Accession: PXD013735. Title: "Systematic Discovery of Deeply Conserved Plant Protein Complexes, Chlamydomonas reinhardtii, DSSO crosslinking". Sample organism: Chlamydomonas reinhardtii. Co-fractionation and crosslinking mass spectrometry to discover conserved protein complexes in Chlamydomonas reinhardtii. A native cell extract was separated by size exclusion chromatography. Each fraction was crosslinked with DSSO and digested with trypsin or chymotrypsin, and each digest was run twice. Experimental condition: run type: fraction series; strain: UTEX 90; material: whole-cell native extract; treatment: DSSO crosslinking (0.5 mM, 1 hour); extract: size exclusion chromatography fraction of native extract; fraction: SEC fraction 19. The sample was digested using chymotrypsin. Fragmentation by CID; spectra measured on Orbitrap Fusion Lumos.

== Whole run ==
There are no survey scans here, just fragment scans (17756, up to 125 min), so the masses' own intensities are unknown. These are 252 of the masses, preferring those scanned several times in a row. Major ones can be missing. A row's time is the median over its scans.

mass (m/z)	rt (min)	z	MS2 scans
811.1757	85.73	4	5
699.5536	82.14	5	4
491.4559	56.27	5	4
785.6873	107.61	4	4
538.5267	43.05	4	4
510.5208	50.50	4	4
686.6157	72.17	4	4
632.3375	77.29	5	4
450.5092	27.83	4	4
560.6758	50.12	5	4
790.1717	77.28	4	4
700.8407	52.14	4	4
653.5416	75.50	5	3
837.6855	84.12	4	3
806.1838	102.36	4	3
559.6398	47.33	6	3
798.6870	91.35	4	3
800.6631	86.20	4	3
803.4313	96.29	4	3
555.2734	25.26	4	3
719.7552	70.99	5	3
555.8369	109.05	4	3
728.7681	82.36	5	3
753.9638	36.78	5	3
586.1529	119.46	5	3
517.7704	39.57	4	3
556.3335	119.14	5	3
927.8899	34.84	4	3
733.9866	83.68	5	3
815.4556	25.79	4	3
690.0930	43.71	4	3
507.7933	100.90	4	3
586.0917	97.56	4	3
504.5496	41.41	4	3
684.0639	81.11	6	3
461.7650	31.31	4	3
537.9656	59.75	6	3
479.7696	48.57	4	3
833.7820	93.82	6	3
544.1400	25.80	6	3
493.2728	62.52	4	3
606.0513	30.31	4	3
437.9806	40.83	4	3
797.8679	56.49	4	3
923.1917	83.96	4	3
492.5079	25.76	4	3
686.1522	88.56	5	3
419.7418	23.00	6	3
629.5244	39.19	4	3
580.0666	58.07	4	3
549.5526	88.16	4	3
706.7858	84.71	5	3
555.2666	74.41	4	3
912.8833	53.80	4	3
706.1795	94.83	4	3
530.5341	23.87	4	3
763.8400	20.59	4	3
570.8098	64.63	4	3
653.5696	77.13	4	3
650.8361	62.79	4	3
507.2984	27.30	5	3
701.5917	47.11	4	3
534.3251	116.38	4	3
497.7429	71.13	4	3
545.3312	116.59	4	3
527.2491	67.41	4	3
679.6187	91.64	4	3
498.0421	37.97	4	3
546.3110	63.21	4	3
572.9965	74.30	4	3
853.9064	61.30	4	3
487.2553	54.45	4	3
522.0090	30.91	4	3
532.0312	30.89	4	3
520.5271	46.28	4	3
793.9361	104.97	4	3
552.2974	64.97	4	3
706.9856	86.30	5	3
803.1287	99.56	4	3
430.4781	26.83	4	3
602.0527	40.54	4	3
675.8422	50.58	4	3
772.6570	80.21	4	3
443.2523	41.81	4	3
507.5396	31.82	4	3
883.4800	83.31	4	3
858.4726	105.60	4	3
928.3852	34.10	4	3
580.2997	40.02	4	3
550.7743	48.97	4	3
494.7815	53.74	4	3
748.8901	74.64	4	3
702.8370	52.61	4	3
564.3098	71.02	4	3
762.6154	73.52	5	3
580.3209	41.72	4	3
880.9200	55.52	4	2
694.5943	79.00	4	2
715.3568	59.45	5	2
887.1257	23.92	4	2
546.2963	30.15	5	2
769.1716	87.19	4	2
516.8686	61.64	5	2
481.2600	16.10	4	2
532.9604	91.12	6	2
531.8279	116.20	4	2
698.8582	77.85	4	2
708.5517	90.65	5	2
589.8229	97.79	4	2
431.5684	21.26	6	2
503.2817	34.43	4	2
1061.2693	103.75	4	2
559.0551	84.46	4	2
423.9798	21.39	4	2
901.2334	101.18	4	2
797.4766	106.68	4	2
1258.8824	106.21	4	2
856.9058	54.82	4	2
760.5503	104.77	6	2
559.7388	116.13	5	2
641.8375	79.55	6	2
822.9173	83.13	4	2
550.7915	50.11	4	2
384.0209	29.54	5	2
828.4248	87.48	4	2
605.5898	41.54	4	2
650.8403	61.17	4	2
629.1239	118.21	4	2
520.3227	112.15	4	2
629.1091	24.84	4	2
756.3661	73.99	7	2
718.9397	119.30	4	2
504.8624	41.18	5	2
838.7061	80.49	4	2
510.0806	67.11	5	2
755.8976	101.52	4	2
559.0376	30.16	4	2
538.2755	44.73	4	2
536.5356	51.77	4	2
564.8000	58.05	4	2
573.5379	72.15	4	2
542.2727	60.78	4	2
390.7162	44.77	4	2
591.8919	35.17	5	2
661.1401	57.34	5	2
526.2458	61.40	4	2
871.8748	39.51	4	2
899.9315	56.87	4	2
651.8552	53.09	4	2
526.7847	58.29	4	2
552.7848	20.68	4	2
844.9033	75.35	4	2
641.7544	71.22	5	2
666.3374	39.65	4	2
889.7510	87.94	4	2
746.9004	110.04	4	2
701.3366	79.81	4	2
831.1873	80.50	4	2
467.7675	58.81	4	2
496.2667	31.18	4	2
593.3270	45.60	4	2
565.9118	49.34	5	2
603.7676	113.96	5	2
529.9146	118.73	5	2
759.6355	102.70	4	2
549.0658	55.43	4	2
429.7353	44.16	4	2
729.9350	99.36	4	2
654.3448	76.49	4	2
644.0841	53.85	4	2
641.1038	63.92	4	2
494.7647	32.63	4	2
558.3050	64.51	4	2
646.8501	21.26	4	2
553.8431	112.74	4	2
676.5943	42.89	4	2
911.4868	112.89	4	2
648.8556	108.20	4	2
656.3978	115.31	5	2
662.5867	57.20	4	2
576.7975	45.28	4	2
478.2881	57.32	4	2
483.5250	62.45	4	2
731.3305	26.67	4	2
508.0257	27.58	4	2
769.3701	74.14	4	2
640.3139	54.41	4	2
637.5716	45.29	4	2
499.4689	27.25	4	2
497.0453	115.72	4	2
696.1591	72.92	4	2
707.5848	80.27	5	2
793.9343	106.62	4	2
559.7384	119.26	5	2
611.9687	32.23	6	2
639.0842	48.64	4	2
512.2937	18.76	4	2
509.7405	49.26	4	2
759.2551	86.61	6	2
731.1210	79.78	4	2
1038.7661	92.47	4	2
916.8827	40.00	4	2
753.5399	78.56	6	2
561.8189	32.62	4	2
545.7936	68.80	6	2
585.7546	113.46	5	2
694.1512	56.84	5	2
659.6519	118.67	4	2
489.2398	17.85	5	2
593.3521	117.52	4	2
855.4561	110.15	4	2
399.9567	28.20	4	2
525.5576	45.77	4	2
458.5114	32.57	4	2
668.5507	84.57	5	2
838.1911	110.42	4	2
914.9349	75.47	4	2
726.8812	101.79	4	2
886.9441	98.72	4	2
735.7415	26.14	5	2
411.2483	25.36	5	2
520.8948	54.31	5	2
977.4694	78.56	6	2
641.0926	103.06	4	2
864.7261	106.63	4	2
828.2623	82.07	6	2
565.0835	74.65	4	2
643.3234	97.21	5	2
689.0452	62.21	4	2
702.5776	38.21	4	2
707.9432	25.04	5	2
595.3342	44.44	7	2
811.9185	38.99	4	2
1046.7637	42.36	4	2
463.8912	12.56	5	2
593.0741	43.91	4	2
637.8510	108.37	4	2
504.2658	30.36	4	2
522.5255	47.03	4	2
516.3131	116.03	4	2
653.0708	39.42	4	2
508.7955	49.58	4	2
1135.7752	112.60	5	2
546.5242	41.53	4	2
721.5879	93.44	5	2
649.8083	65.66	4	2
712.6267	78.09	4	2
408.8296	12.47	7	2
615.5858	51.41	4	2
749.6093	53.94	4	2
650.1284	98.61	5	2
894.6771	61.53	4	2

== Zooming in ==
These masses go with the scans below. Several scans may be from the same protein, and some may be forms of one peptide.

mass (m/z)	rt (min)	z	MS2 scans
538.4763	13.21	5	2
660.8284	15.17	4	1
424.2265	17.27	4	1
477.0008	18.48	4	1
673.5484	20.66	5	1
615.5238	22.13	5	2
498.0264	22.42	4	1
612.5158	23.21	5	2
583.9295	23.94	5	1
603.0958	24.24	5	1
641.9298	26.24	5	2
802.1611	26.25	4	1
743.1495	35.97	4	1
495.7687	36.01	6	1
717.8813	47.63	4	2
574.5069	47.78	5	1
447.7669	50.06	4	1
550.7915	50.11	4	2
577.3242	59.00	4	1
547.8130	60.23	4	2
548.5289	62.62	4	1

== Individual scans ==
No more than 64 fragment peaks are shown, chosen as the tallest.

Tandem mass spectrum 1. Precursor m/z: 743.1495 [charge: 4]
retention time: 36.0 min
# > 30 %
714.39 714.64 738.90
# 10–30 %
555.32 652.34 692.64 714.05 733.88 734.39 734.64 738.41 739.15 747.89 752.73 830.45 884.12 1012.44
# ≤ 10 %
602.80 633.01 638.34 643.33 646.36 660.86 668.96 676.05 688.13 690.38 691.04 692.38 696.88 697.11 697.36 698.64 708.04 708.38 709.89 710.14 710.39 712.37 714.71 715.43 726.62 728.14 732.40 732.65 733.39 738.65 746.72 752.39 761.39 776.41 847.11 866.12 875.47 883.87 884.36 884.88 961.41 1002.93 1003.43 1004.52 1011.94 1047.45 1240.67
Best match: DNRTRKTNPKAPDFVRKDDRAVALW 90%
Source protein: 38 kDa RNA-binding protein (RB38, Q6EMK7)
Annotated peaks: {"y_6": 715.43, "y_7": 830.45, "y_12²⁺": 738.41, "y_24⁴⁺": 714.39, "b_5": 643.33, "b_12²⁺": 690.38, "b_13²⁺": 747.89, "b_16³⁺": 633.01, "b_18³⁺": 714.05, "b_19³⁺": 752.39, "parent-H2O⁴⁺": 738.65, "y_24⁴⁺ iso1": 714.64, "b_19³⁺ iso1": 752.73}

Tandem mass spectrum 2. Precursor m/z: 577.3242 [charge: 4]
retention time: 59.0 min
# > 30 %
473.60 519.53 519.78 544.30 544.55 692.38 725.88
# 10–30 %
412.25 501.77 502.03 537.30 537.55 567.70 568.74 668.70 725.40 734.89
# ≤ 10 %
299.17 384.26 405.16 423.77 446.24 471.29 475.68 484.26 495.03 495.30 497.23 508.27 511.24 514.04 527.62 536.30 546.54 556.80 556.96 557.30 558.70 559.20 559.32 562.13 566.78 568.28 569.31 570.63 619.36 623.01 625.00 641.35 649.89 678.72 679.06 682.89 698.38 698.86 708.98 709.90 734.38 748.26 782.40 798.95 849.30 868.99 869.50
Best match: no reliable match

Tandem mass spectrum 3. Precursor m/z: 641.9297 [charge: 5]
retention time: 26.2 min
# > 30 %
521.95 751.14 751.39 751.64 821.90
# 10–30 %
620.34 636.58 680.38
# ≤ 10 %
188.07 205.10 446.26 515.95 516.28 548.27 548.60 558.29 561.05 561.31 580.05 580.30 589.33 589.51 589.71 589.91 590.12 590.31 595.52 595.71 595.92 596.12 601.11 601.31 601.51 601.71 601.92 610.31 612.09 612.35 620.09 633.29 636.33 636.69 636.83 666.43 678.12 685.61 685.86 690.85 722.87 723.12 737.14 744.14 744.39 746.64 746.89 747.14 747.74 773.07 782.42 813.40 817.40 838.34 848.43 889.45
Best match: FDNRNNKQTPKSPDFRKKDDRTQALW 60%
Source protein: 38 kDa RNA-binding protein (RB38, Q6EMK7), if the peptide is right
Annotated peaks: {"y_1": 205.10, "y_7": 889.45, "y_12²⁺": 782.42, "y_12³⁺": 521.95, "y_24⁵⁺": 589.51, "b_14²⁺": 821.90, "b_14³⁺": 548.27, "b_19³⁺": 773.07, "b_14³⁺ iso1": 548.60, "y_24⁵⁺ iso1": 589.71, "y_24⁵⁺ iso2": 589.91, "y_24⁵⁺ iso3": 590.12}

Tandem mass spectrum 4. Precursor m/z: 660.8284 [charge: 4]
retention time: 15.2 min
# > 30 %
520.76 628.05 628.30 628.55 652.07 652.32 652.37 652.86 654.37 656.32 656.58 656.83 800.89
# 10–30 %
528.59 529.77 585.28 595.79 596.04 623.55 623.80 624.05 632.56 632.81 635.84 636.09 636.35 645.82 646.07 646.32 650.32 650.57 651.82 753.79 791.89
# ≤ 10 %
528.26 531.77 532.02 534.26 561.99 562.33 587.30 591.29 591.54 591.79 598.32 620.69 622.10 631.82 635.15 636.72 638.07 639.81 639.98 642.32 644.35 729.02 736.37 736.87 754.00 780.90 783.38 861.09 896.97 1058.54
Best match: RVAERAAGGGDERQEGGGGRRGAEEL 60%
Source protein: 38 kDa RNA-binding protein (RB38, Q6EMK7), if the peptide is right
Annotated peaks: {"y_11": 1058.54, "y_11²⁺": 529.77, "y_14²⁺": 736.37, "y_15²⁺": 800.89, "y_15³⁺": 534.26, "y_22³⁺": 729.02, "b_11²⁺": 520.76, "b_12²⁺": 585.28, "b_15²⁺": 791.89, "b_15³⁺": 528.26, "b_20³⁺": 656.32, "b_15-NH3²⁺": 783.38, "parent-NH3⁴⁺": 656.58, "parent-NH3⁴⁺ iso1": 656.83, "y_14²⁺ iso1": 736.87}

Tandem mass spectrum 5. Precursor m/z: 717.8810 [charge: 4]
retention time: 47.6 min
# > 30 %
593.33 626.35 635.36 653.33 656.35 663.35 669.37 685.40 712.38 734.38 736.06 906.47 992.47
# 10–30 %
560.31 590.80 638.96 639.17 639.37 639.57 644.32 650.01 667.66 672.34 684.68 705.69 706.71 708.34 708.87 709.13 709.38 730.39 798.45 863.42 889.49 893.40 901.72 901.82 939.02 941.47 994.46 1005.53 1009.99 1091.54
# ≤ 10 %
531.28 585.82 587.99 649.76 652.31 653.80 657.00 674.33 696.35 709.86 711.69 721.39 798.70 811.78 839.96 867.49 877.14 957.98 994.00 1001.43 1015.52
Best match: SARRARAPRAEVEEVVVEEAPKAGSGF 90%
Source protein: Uncharacterized protein (CHLRE_02g081250v5, A0A2K3E0L8)
Annotated peaks: {"y_7": 663.35, "y_8": 734.38, "y_9": 863.42, "y_10": 992.47, "y_11": 1091.54, "y_14²⁺": 709.86, "b_15²⁺": 839.96, "b_15³⁺": 560.31, "b_16²⁺": 889.49, "b_16³⁺": 593.33, "b_17²⁺": 939.02, "b_17³⁺": 626.35, "b_18³⁺": 669.37, "b_19³⁺": 712.38, "b_20³⁺": 736.06, "b_26³⁺": 901.82}

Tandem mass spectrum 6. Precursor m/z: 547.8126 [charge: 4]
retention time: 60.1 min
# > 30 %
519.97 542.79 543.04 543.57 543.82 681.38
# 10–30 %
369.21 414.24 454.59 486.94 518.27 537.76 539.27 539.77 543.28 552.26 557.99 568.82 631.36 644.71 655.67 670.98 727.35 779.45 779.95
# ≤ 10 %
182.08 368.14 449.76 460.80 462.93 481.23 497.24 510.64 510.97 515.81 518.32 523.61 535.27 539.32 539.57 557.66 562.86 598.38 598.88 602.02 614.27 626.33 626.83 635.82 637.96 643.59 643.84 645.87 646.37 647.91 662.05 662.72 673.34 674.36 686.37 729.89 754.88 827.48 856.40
Best match: RLTVGLDRHLEAPVIGKQW 90%
Source protein: UDP-3-O-acyl-N-acetylglucosamine deacetylase (CHLRE_16g653350v5, A0A2K3CSZ9)
Annotated peaks: {"y_4": 518.27, "y_5": 631.36, "y_7": 827.48, "y_7²⁺": 414.24, "y_8²⁺": 449.76, "b_11²⁺": 645.87, "b_12²⁺": 681.38, "b_12³⁺": 454.59, "b_13³⁺": 486.94, "b_14²⁺": 779.45, "b_14³⁺": 519.97, "b_15³⁺": 557.66, "b_18³⁺": 662.05, "b_15³⁺ iso1": 557.99, "b_11²⁺ iso1": 646.37, "b_14²⁺ iso1": 779.95}

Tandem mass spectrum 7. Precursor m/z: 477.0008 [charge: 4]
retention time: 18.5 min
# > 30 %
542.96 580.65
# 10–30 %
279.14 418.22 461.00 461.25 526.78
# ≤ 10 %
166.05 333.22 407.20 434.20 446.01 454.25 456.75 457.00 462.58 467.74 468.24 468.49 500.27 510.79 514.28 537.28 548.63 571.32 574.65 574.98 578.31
Best match: KPKDRSVTDSDRIQLM[Oxidation] 90%
Source protein: Uncharacterized protein (CHLRE_10g450450v5, A0A2K3DB52)
Annotated peaks: {"y_1": 166.05, "y_2": 279.14, "y_3": 407.20, "b_9²⁺": 514.28, "b_12³⁺": 462.58, "b_13³⁺": 500.27, "b_14³⁺": 542.96, "b_15³⁺": 580.65, "parent-CH4SO⁴⁺": 461.00, "parent-CH4SO⁴⁺ iso1": 461.25}

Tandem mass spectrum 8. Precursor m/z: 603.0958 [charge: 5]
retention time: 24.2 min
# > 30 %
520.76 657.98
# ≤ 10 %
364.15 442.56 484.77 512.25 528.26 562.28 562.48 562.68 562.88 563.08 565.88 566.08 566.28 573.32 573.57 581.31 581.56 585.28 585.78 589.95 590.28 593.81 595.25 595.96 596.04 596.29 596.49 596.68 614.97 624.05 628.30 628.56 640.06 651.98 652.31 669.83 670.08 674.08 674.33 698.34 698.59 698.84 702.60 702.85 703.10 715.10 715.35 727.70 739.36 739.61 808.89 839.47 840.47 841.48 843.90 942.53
Best match: RVAERAAGGGDERQEGGGGRRGAEELANW 60%
Source protein: 38 kDa RNA-binding protein (RB38, Q6EMK7), if the peptide is right
Annotated peaks: {"y_14²⁺": 715.35, "y_16²⁺": 843.90, "y_17³⁺": 614.97, "y_18³⁺": 657.98, "b_11²⁺": 520.76, "b_12²⁺": 585.28, "b_13³⁺": 442.56, "b_15³⁺": 528.26, "b_17³⁺": 566.28, "b_11-NH3²⁺": 512.25}

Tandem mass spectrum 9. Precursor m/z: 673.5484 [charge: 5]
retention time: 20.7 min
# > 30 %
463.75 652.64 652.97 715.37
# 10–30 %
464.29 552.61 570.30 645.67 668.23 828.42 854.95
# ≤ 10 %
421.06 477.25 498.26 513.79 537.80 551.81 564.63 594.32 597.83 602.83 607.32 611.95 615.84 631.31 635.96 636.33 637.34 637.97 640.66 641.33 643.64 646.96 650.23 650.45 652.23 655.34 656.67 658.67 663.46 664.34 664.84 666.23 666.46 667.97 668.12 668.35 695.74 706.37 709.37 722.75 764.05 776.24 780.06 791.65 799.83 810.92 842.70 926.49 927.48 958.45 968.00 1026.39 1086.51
Best match: SIARAKQAAEPKEEAQPEPEEAPAPKKTGTGF 60%
Source protein: Uncharacterized protein (CHLRE_02g081250v5, A0A2K3E0L8), if the peptide is right
Annotated peaks: {"y_11²⁺": 537.80, "y_14²⁺": 715.37, "y_14³⁺": 477.25, "y_16²⁺": 828.42, "y_16³⁺": 552.61, "y_22³⁺": 780.06, "b_10²⁺": 513.79, "b_16²⁺": 854.95, "b_16³⁺": 570.30, "b_18²⁺": 968.00, "b_18³⁺": 645.67, "b_21³⁺": 764.05, "y_14-H2O²⁺": 706.37}

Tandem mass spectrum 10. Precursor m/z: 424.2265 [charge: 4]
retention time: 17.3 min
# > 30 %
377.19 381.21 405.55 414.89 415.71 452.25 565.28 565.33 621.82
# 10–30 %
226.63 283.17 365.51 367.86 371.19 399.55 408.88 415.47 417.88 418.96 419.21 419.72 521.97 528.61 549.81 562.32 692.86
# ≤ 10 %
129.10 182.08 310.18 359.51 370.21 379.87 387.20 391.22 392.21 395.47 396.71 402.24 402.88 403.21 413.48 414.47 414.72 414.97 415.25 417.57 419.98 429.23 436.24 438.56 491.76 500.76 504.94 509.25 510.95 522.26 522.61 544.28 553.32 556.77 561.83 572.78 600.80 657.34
Best match: DNRKKTQEELAAKY 99%
Source protein: Uncharacterized protein (CHLRE_10g450450v5, A0A2K3DB52)
Annotated peaks: {"y_1": 182.08, "y_2": 310.18, "y_3": 381.21, "y_4": 452.25, "y_4²⁺": 226.63, "y_5": 565.33, "y_5²⁺": 283.17, "y_13⁴⁺": 395.47, "b_7²⁺": 436.24, "b_8²⁺": 500.76, "b_9²⁺": 565.28, "b_9³⁺": 377.19, "b_10²⁺": 621.82, "b_10³⁺": 414.89, "b_11²⁺": 657.34, "b_11³⁺": 438.56, "b_12²⁺": 692.86, "b_13³⁺": 504.94, "y_7-H2O²⁺": 403.21, "b_8-H2O²⁺": 491.76, "b_9-NH3²⁺": 556.77, "parent-H2O⁴⁺": 419.72, "parent-H2O⁴⁺ iso1": 419.98}

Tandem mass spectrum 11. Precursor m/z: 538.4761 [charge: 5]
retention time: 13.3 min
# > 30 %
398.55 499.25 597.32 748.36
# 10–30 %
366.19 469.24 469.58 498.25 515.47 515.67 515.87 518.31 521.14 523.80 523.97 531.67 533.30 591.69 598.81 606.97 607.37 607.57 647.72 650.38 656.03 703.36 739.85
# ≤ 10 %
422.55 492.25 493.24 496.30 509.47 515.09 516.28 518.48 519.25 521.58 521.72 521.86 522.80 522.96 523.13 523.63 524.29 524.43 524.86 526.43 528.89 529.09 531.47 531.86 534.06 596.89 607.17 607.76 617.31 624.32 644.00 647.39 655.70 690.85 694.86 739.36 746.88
Best match: DNRNNKQTPKSPDFRKKDDRTQ 60%
Source protein: 38 kDa RNA-binding protein (RB38, Q6EMK7), if the peptide is right
Annotated peaks: {"y_4": 519.25, "y_9²⁺": 597.32, "y_9³⁺": 398.55, "y_11²⁺": 703.36, "y_11³⁺": 469.24, "y_12²⁺": 746.88, "y_12³⁺": 498.25, "y_21⁵⁺": 515.47, "b_10²⁺": 598.81, "b_12²⁺": 690.85, "b_13²⁺": 748.36, "b_13³⁺": 499.25, "b_13-H2O²⁺": 739.36, "b_13-NH3²⁺": 739.85, "y_11³⁺ iso1": 469.58, "y_21⁵⁺ iso1": 515.67, "y_21⁵⁺ iso2": 515.87}

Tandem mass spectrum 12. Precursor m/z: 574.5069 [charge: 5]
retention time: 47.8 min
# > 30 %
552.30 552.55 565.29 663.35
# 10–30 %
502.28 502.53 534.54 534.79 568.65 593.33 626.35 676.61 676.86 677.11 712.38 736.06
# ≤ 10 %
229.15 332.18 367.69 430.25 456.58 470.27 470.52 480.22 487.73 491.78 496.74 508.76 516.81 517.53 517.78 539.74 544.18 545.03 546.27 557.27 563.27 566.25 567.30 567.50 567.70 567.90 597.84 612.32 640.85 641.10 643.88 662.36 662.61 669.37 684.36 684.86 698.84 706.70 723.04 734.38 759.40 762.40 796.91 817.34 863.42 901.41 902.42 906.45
Same neutral mass as scan 5, in a different charge state and at about the same time. Shared peaks include scan 5's b_16³⁺, b_17³⁺, b_18³⁺, b_19³⁺, b_20³⁺, y_7, y_8 and y_9.
Best match: SARRARAPRAEVEEVVVEEAPKAGSGF 60%
Source protein: Uncharacterized protein (CHLRE_02g081250v5, A0A2K3E0L8), if the peptide is right
Annotated peaks: {"y_7": 663.35, "y_7²⁺": 332.18, "y_8": 734.38, "y_8²⁺": 367.69, "y_9": 863.42, "y_10²⁺": 496.74, "y_11²⁺": 546.27, "b_16³⁺": 593.33, "b_17³⁺": 626.35, "b_18³⁺": 669.37, "b_19³⁺": 712.38, "b_20³⁺": 736.06, "y_10-H2O²⁺": 487.73}

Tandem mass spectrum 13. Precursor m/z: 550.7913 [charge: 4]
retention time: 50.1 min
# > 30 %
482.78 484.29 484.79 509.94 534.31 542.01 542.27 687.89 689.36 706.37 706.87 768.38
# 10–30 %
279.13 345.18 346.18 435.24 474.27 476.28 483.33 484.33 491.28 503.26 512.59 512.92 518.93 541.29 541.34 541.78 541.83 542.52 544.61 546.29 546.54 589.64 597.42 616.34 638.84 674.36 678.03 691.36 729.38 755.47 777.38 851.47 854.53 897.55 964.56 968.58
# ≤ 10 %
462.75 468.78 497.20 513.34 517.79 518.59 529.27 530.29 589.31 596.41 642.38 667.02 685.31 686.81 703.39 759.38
Best match: VRVPEGTNAARGEESLVRM[Oxidation]L 90%
Source protein: UDP-3-O-acyl-N-acetylglucosamine deacetylase (CHLRE_16g653350v5, A0A2K3CSZ9)
Annotated peaks: {"y_2": 279.13, "y_3": 435.24, "y_4": 534.31, "y_11²⁺": 638.84, "y_12²⁺": 674.36, "b_9²⁺": 462.75, "b_15²⁺": 777.38, "b_15³⁺": 518.59, "b_17³⁺": 589.31, "b_15-H2O²⁺": 768.38, "parent-H2O⁴⁺": 546.29, "parent-NH3⁴⁺": 546.54, "b_15³⁺ iso1": 518.93, "b_17³⁺ iso1": 589.64}

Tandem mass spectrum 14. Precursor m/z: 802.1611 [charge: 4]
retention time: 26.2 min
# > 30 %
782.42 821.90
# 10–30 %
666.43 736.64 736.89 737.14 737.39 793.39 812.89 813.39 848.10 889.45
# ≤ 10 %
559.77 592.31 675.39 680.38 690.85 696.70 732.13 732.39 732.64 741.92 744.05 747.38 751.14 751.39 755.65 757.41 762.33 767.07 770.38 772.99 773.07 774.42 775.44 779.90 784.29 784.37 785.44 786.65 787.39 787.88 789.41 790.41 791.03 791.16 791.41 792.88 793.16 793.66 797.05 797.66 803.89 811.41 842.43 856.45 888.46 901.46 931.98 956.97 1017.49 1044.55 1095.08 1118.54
Best match: FDNRNNKQTPKSPDFRKKDDRTQALW 90%
Source protein: 38 kDa RNA-binding protein (RB38, Q6EMK7)
Annotated peaks: {"y_6": 774.42, "y_7": 889.45, "y_12²⁺": 782.42, "y_14²⁺": 888.46, "y_15²⁺": 931.98, "y_17²⁺": 1044.55, "y_17³⁺": 696.70, "y_18²⁺": 1095.08, "y_24⁴⁺": 736.64, "b_8": 1017.49, "b_9": 1118.54, "b_9²⁺": 559.77, "b_14²⁺": 821.90, "b_19³⁺": 773.07, "b_20³⁺": 811.41, "b_14-H2O²⁺": 812.89, "b_14-NH3²⁺": 813.39, "parent-H2O⁴⁺": 797.66, "y_24⁴⁺ iso1": 736.89, "y_24⁴⁺ iso2": 737.14, "y_24⁴⁺ iso3": 737.39}

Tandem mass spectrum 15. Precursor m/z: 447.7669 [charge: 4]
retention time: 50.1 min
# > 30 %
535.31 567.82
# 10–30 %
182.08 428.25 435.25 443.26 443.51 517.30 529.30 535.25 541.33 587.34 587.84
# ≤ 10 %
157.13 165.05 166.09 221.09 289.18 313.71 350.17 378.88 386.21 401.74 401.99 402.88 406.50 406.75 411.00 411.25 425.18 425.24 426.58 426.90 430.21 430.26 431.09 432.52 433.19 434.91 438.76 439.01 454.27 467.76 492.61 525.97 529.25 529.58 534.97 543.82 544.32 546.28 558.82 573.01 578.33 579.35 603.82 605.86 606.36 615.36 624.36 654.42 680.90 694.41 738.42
Best match: ALKDILTVKNDRRVF 99%
Source protein: Dynein regulatory complex subunit 7 (CHLRE_14g612700v5, A0A2K3CXC4)
Annotated peaks: {"y_1": 166.09, "y_4²⁺": 289.18, "y_7²⁺": 467.76, "y_8²⁺": 517.30, "y_9²⁺": 567.82, "y_9³⁺": 378.88, "y_10²⁺": 624.36, "y_11²⁺": 680.90, "y_11³⁺": 454.27, "y_12²⁺": 738.42, "y_12³⁺": 492.61, "y_13⁴⁺": 401.74, "y_14³⁺": 573.01, "b_4": 428.25, "b_5": 541.33, "b_6": 654.42, "b_11²⁺": 606.36, "y_9-H2O²⁺": 558.82, "y_10-H2O²⁺": 615.36, "a_2": 157.13, "parent-H2O⁴⁺": 443.26, "parent-NH3⁴⁺": 443.51, "y_13⁴⁺ iso1": 401.99}

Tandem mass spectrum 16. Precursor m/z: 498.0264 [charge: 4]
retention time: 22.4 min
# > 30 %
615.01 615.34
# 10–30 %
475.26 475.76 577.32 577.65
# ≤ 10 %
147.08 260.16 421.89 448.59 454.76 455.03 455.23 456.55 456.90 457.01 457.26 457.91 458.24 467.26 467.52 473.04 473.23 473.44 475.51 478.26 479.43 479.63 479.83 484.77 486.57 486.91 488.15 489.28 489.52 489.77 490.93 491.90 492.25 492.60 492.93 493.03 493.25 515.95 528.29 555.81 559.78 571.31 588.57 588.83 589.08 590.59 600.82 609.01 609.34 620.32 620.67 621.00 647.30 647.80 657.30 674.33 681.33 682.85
Best match: unidentified

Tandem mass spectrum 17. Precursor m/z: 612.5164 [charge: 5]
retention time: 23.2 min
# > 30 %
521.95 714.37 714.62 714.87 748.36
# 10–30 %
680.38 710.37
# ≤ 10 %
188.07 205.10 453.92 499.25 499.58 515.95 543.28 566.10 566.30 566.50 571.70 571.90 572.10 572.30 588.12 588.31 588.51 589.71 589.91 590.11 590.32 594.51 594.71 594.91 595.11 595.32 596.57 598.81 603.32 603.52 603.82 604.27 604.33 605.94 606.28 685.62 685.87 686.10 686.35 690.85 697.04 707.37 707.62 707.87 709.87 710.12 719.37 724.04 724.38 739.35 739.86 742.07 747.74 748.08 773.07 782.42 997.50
Relative to scan 14, this peptide measures about 147.07 Da lighter. Shared peaks include that scan's y_12²⁺. Shifted by that mass, divided by the ion's charge: that scan's b_14²⁺ to 748.36 (b_13²⁺ here), b_19³⁺ to 724.04 (b_18³⁺ here).
Best match: DNRNNKQTPKSPDFRKKDDRTQALW 90%
Source protein: 38 kDa RNA-binding protein (RB38, Q6EMK7)
Annotated peaks: {"y_1": 205.10, "y_12²⁺": 782.42, "y_12³⁺": 521.95, "y_19³⁺": 773.07, "b_10²⁺": 598.81, "b_12²⁺": 690.85, "b_13²⁺": 748.36, "b_13³⁺": 499.25, "b_18³⁺": 724.04, "b_13-H2O²⁺": 739.35, "b_13-NH3²⁺": 739.86, "b_13³⁺ iso1": 499.58, "b_18³⁺ iso1": 724.38}

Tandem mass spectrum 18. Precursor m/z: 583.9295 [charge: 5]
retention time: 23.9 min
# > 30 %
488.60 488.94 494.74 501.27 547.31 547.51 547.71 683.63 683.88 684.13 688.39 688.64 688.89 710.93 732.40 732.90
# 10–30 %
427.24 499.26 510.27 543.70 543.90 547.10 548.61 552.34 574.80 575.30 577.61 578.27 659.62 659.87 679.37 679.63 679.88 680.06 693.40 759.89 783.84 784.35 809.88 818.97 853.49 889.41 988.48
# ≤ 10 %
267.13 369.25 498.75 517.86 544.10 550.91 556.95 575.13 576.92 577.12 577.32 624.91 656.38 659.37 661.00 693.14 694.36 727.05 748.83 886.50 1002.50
Best match: ALPKKAKVVVVDGDTDGKSKTGAKEVQF 55%
Source protein: Uncharacterized protein (CHLRE_02g081250v5, A0A2K3E0L8), if the peptide is right
Annotated peaks: {"y_12³⁺": 427.24, "y_14³⁺": 499.26, "y_19³⁺": 661.00, "y_21³⁺": 727.05, "y_26⁵⁺": 547.10, "b_7²⁺": 369.25, "b_10²⁺": 517.86, "b_12²⁺": 624.91, "b_14²⁺": 710.93, "b_16²⁺": 818.97, "y_26⁵⁺ iso1": 547.31, "y_26⁵⁺ iso2": 547.51, "y_26⁵⁺ iso3": 547.71}

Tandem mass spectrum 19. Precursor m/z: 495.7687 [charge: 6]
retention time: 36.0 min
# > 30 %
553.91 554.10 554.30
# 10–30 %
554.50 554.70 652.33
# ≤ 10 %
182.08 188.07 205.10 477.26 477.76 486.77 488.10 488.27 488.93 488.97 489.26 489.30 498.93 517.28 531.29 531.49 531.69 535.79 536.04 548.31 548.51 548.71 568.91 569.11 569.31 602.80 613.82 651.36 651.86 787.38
Best match: DNRTRKTNPKAPDFVRKDDRAVALW 60%
Source protein: 38 kDa RNA-binding protein (RB38, Q6EMK7), if the peptide is right
Annotated peaks: {"y_1": 205.10, "b_13³⁺": 498.93}

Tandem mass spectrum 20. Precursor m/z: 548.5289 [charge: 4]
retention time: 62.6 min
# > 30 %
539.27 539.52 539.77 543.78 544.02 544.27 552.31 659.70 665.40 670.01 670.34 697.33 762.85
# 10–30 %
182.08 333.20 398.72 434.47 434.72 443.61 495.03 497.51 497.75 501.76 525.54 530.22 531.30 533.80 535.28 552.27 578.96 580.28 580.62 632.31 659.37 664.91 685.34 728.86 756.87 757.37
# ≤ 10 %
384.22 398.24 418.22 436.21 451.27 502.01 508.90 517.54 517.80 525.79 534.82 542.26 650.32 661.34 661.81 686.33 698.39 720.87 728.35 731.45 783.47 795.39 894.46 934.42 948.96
Best match: NTKKISQDEYDAMITRLY with an M+2 precursor 90%
Source protein: Uncharacterized protein (CHLRE_10g450450v5, A0A2K3DB52)
Annotated peaks: {"y_1": 182.08, "y_3": 451.27, "y_4": 552.31, "y_5": 665.40, "y_5²⁺": 333.20, "y_6²⁺": 398.72, "b_11²⁺": 661.81, "b_12²⁺": 697.33, "b_13²⁺": 762.85, "b_13³⁺": 508.90, "b_15³⁺": 580.28, "b_16³⁺": 632.31, "b_17³⁺": 670.01, "parent-NH3⁴⁺": 543.78, "parent-NH3⁴⁺ iso1": 544.02, "parent-NH3⁴⁺ iso2": 544.27, "b_15³⁺ iso1": 580.62, "b_17³⁺ iso1": 670.34}

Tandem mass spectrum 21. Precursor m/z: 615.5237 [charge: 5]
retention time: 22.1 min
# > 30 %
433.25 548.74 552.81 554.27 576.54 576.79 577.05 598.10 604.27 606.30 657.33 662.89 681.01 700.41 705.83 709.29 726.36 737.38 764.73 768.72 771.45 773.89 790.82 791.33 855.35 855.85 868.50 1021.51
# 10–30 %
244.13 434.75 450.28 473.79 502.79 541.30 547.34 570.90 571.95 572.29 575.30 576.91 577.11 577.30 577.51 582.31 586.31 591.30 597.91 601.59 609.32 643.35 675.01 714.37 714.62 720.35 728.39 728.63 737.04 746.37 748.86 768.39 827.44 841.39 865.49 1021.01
Best match: GTSRVAAKKEAPKEEEEEAPAPKKAAGFF 90%
Source protein: Uncharacterized protein (CHLRE_02g081250v5, A0A2K3E0L8)
Annotated peaks: {"y_8": 865.49, "y_8²⁺": 433.25, "y_11²⁺": 552.81, "y_14²⁺": 746.37, "y_21³⁺": 768.39, "b_7": 643.35, "b_8": 771.45, "b_9²⁺": 450.28, "b_13²⁺": 662.89, "b_18³⁺": 657.33, "b_19²⁺": 1021.01, "b_19³⁺": 681.01, "b_21³⁺": 737.04, "y_14-H2O²⁺": 737.38, "y_21³⁺ iso1": 768.72, "b_19²⁺ iso1": 1021.51}

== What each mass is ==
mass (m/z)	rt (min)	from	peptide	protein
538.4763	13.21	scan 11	DNRNNKQTPKSPDFRKKDDRTQ (uncertain)	RB38, if the peptide is right
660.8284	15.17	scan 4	RVAERAAGGGDERQEGGGGRRGAEEL (uncertain)	RB38, if the peptide is right
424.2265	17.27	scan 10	DNRKKTQEELAAKY	Uncharacterized protein (A0A2K3DB52)
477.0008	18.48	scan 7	KPKDRSVTDSDRIQLM[Oxidation]	Uncharacterized protein (A0A2K3DB52)
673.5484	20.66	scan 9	SIARAKQAAEPKEEAQPEPEEAPAPKKTGTGF (uncertain)	Uncharacterized protein (A0A2K3E0L8), if the peptide is right
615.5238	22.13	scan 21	GTSRVAAKKEAPKEEEEEAPAPKKAAGFF	Uncharacterized protein (A0A2K3E0L8)
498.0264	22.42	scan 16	no label	-
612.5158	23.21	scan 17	DNRNNKQTPKSPDFRKKDDRTQALW	RB38
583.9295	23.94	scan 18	ALPKKAKVVVVDGDTDGKSKTGAKEVQF (uncertain)	Uncharacterized protein (A0A2K3E0L8), if the peptide is right
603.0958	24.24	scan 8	RVAERAAGGGDERQEGGGGRRGAEELANW (uncertain)	RB38, if the peptide is right
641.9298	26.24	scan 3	FDNRNNKQTPKSPDFRKKDDRTQALW (uncertain)	RB38, if the peptide is right
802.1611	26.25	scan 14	FDNRNNKQTPKSPDFRKKDDRTQALW	RB38
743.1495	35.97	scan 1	DNRTRKTNPKAPDFVRKDDRAVALW	RB38
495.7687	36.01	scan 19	DNRTRKTNPKAPDFVRKDDRAVALW (uncertain)	RB38, if the peptide is right
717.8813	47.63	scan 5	SARRARAPRAEVEEVVVEEAPKAGSGF	Uncharacterized protein (A0A2K3E0L8)
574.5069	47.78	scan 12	SARRARAPRAEVEEVVVEEAPKAGSGF (uncertain)	Uncharacterized protein (A0A2K3E0L8), if the peptide is right
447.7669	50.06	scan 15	ALKDILTVKNDRRVF	Dynein regulatory complex subunit 7 (A0A2K3CXC4)
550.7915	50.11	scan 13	VRVPEGTNAARGEESLVRM[Oxidation]L	UDP-3-O-acyl-N-acetylglucosamine deacetylase (A0A2K3CSZ9)
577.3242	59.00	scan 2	no label	-
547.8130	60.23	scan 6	RLTVGLDRHLEAPVIGKQW	UDP-3-O-acyl-N-acetylglucosamine deacetylase (A0A2K3CSZ9)
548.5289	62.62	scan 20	NTKKISQDEYDAMITRLY with an M+2 precursor	Uncharacterized protein (A0A2K3DB52)

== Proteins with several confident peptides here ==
- Scans 1, 14 and 17: 3 peptides of 38 kDa RNA-binding protein (RB38, Q6EMK7). These scans cover residues 59-83 and 332-357 of its 382 residues. Scans 3, 4, 8, 11 and 19 may belong here too.
- Scans 5 and 21: 2 peptides of Uncharacterized protein (CHLRE_02g081250v5, A0A2K3E0L8). These scans cover residues 420-446 and 545-573 of its 763 residues. Scans 9, 12 and 18 may belong here too.
- Scans 6 and 13: 2 peptides of UDP-3-O-acyl-N-acetylglucosamine deacetylase (CHLRE_16g653350v5, A0A2K3CSZ9). These scans cover residues 140-159 and 384-402 of its 609 residues.
- Scans 7, 10 and 20: 3 peptides of Uncharacterized protein (CHLRE_10g450450v5, A0A2K3DB52). These scans cover residues 432-465 and 501-514 of its 524 residues.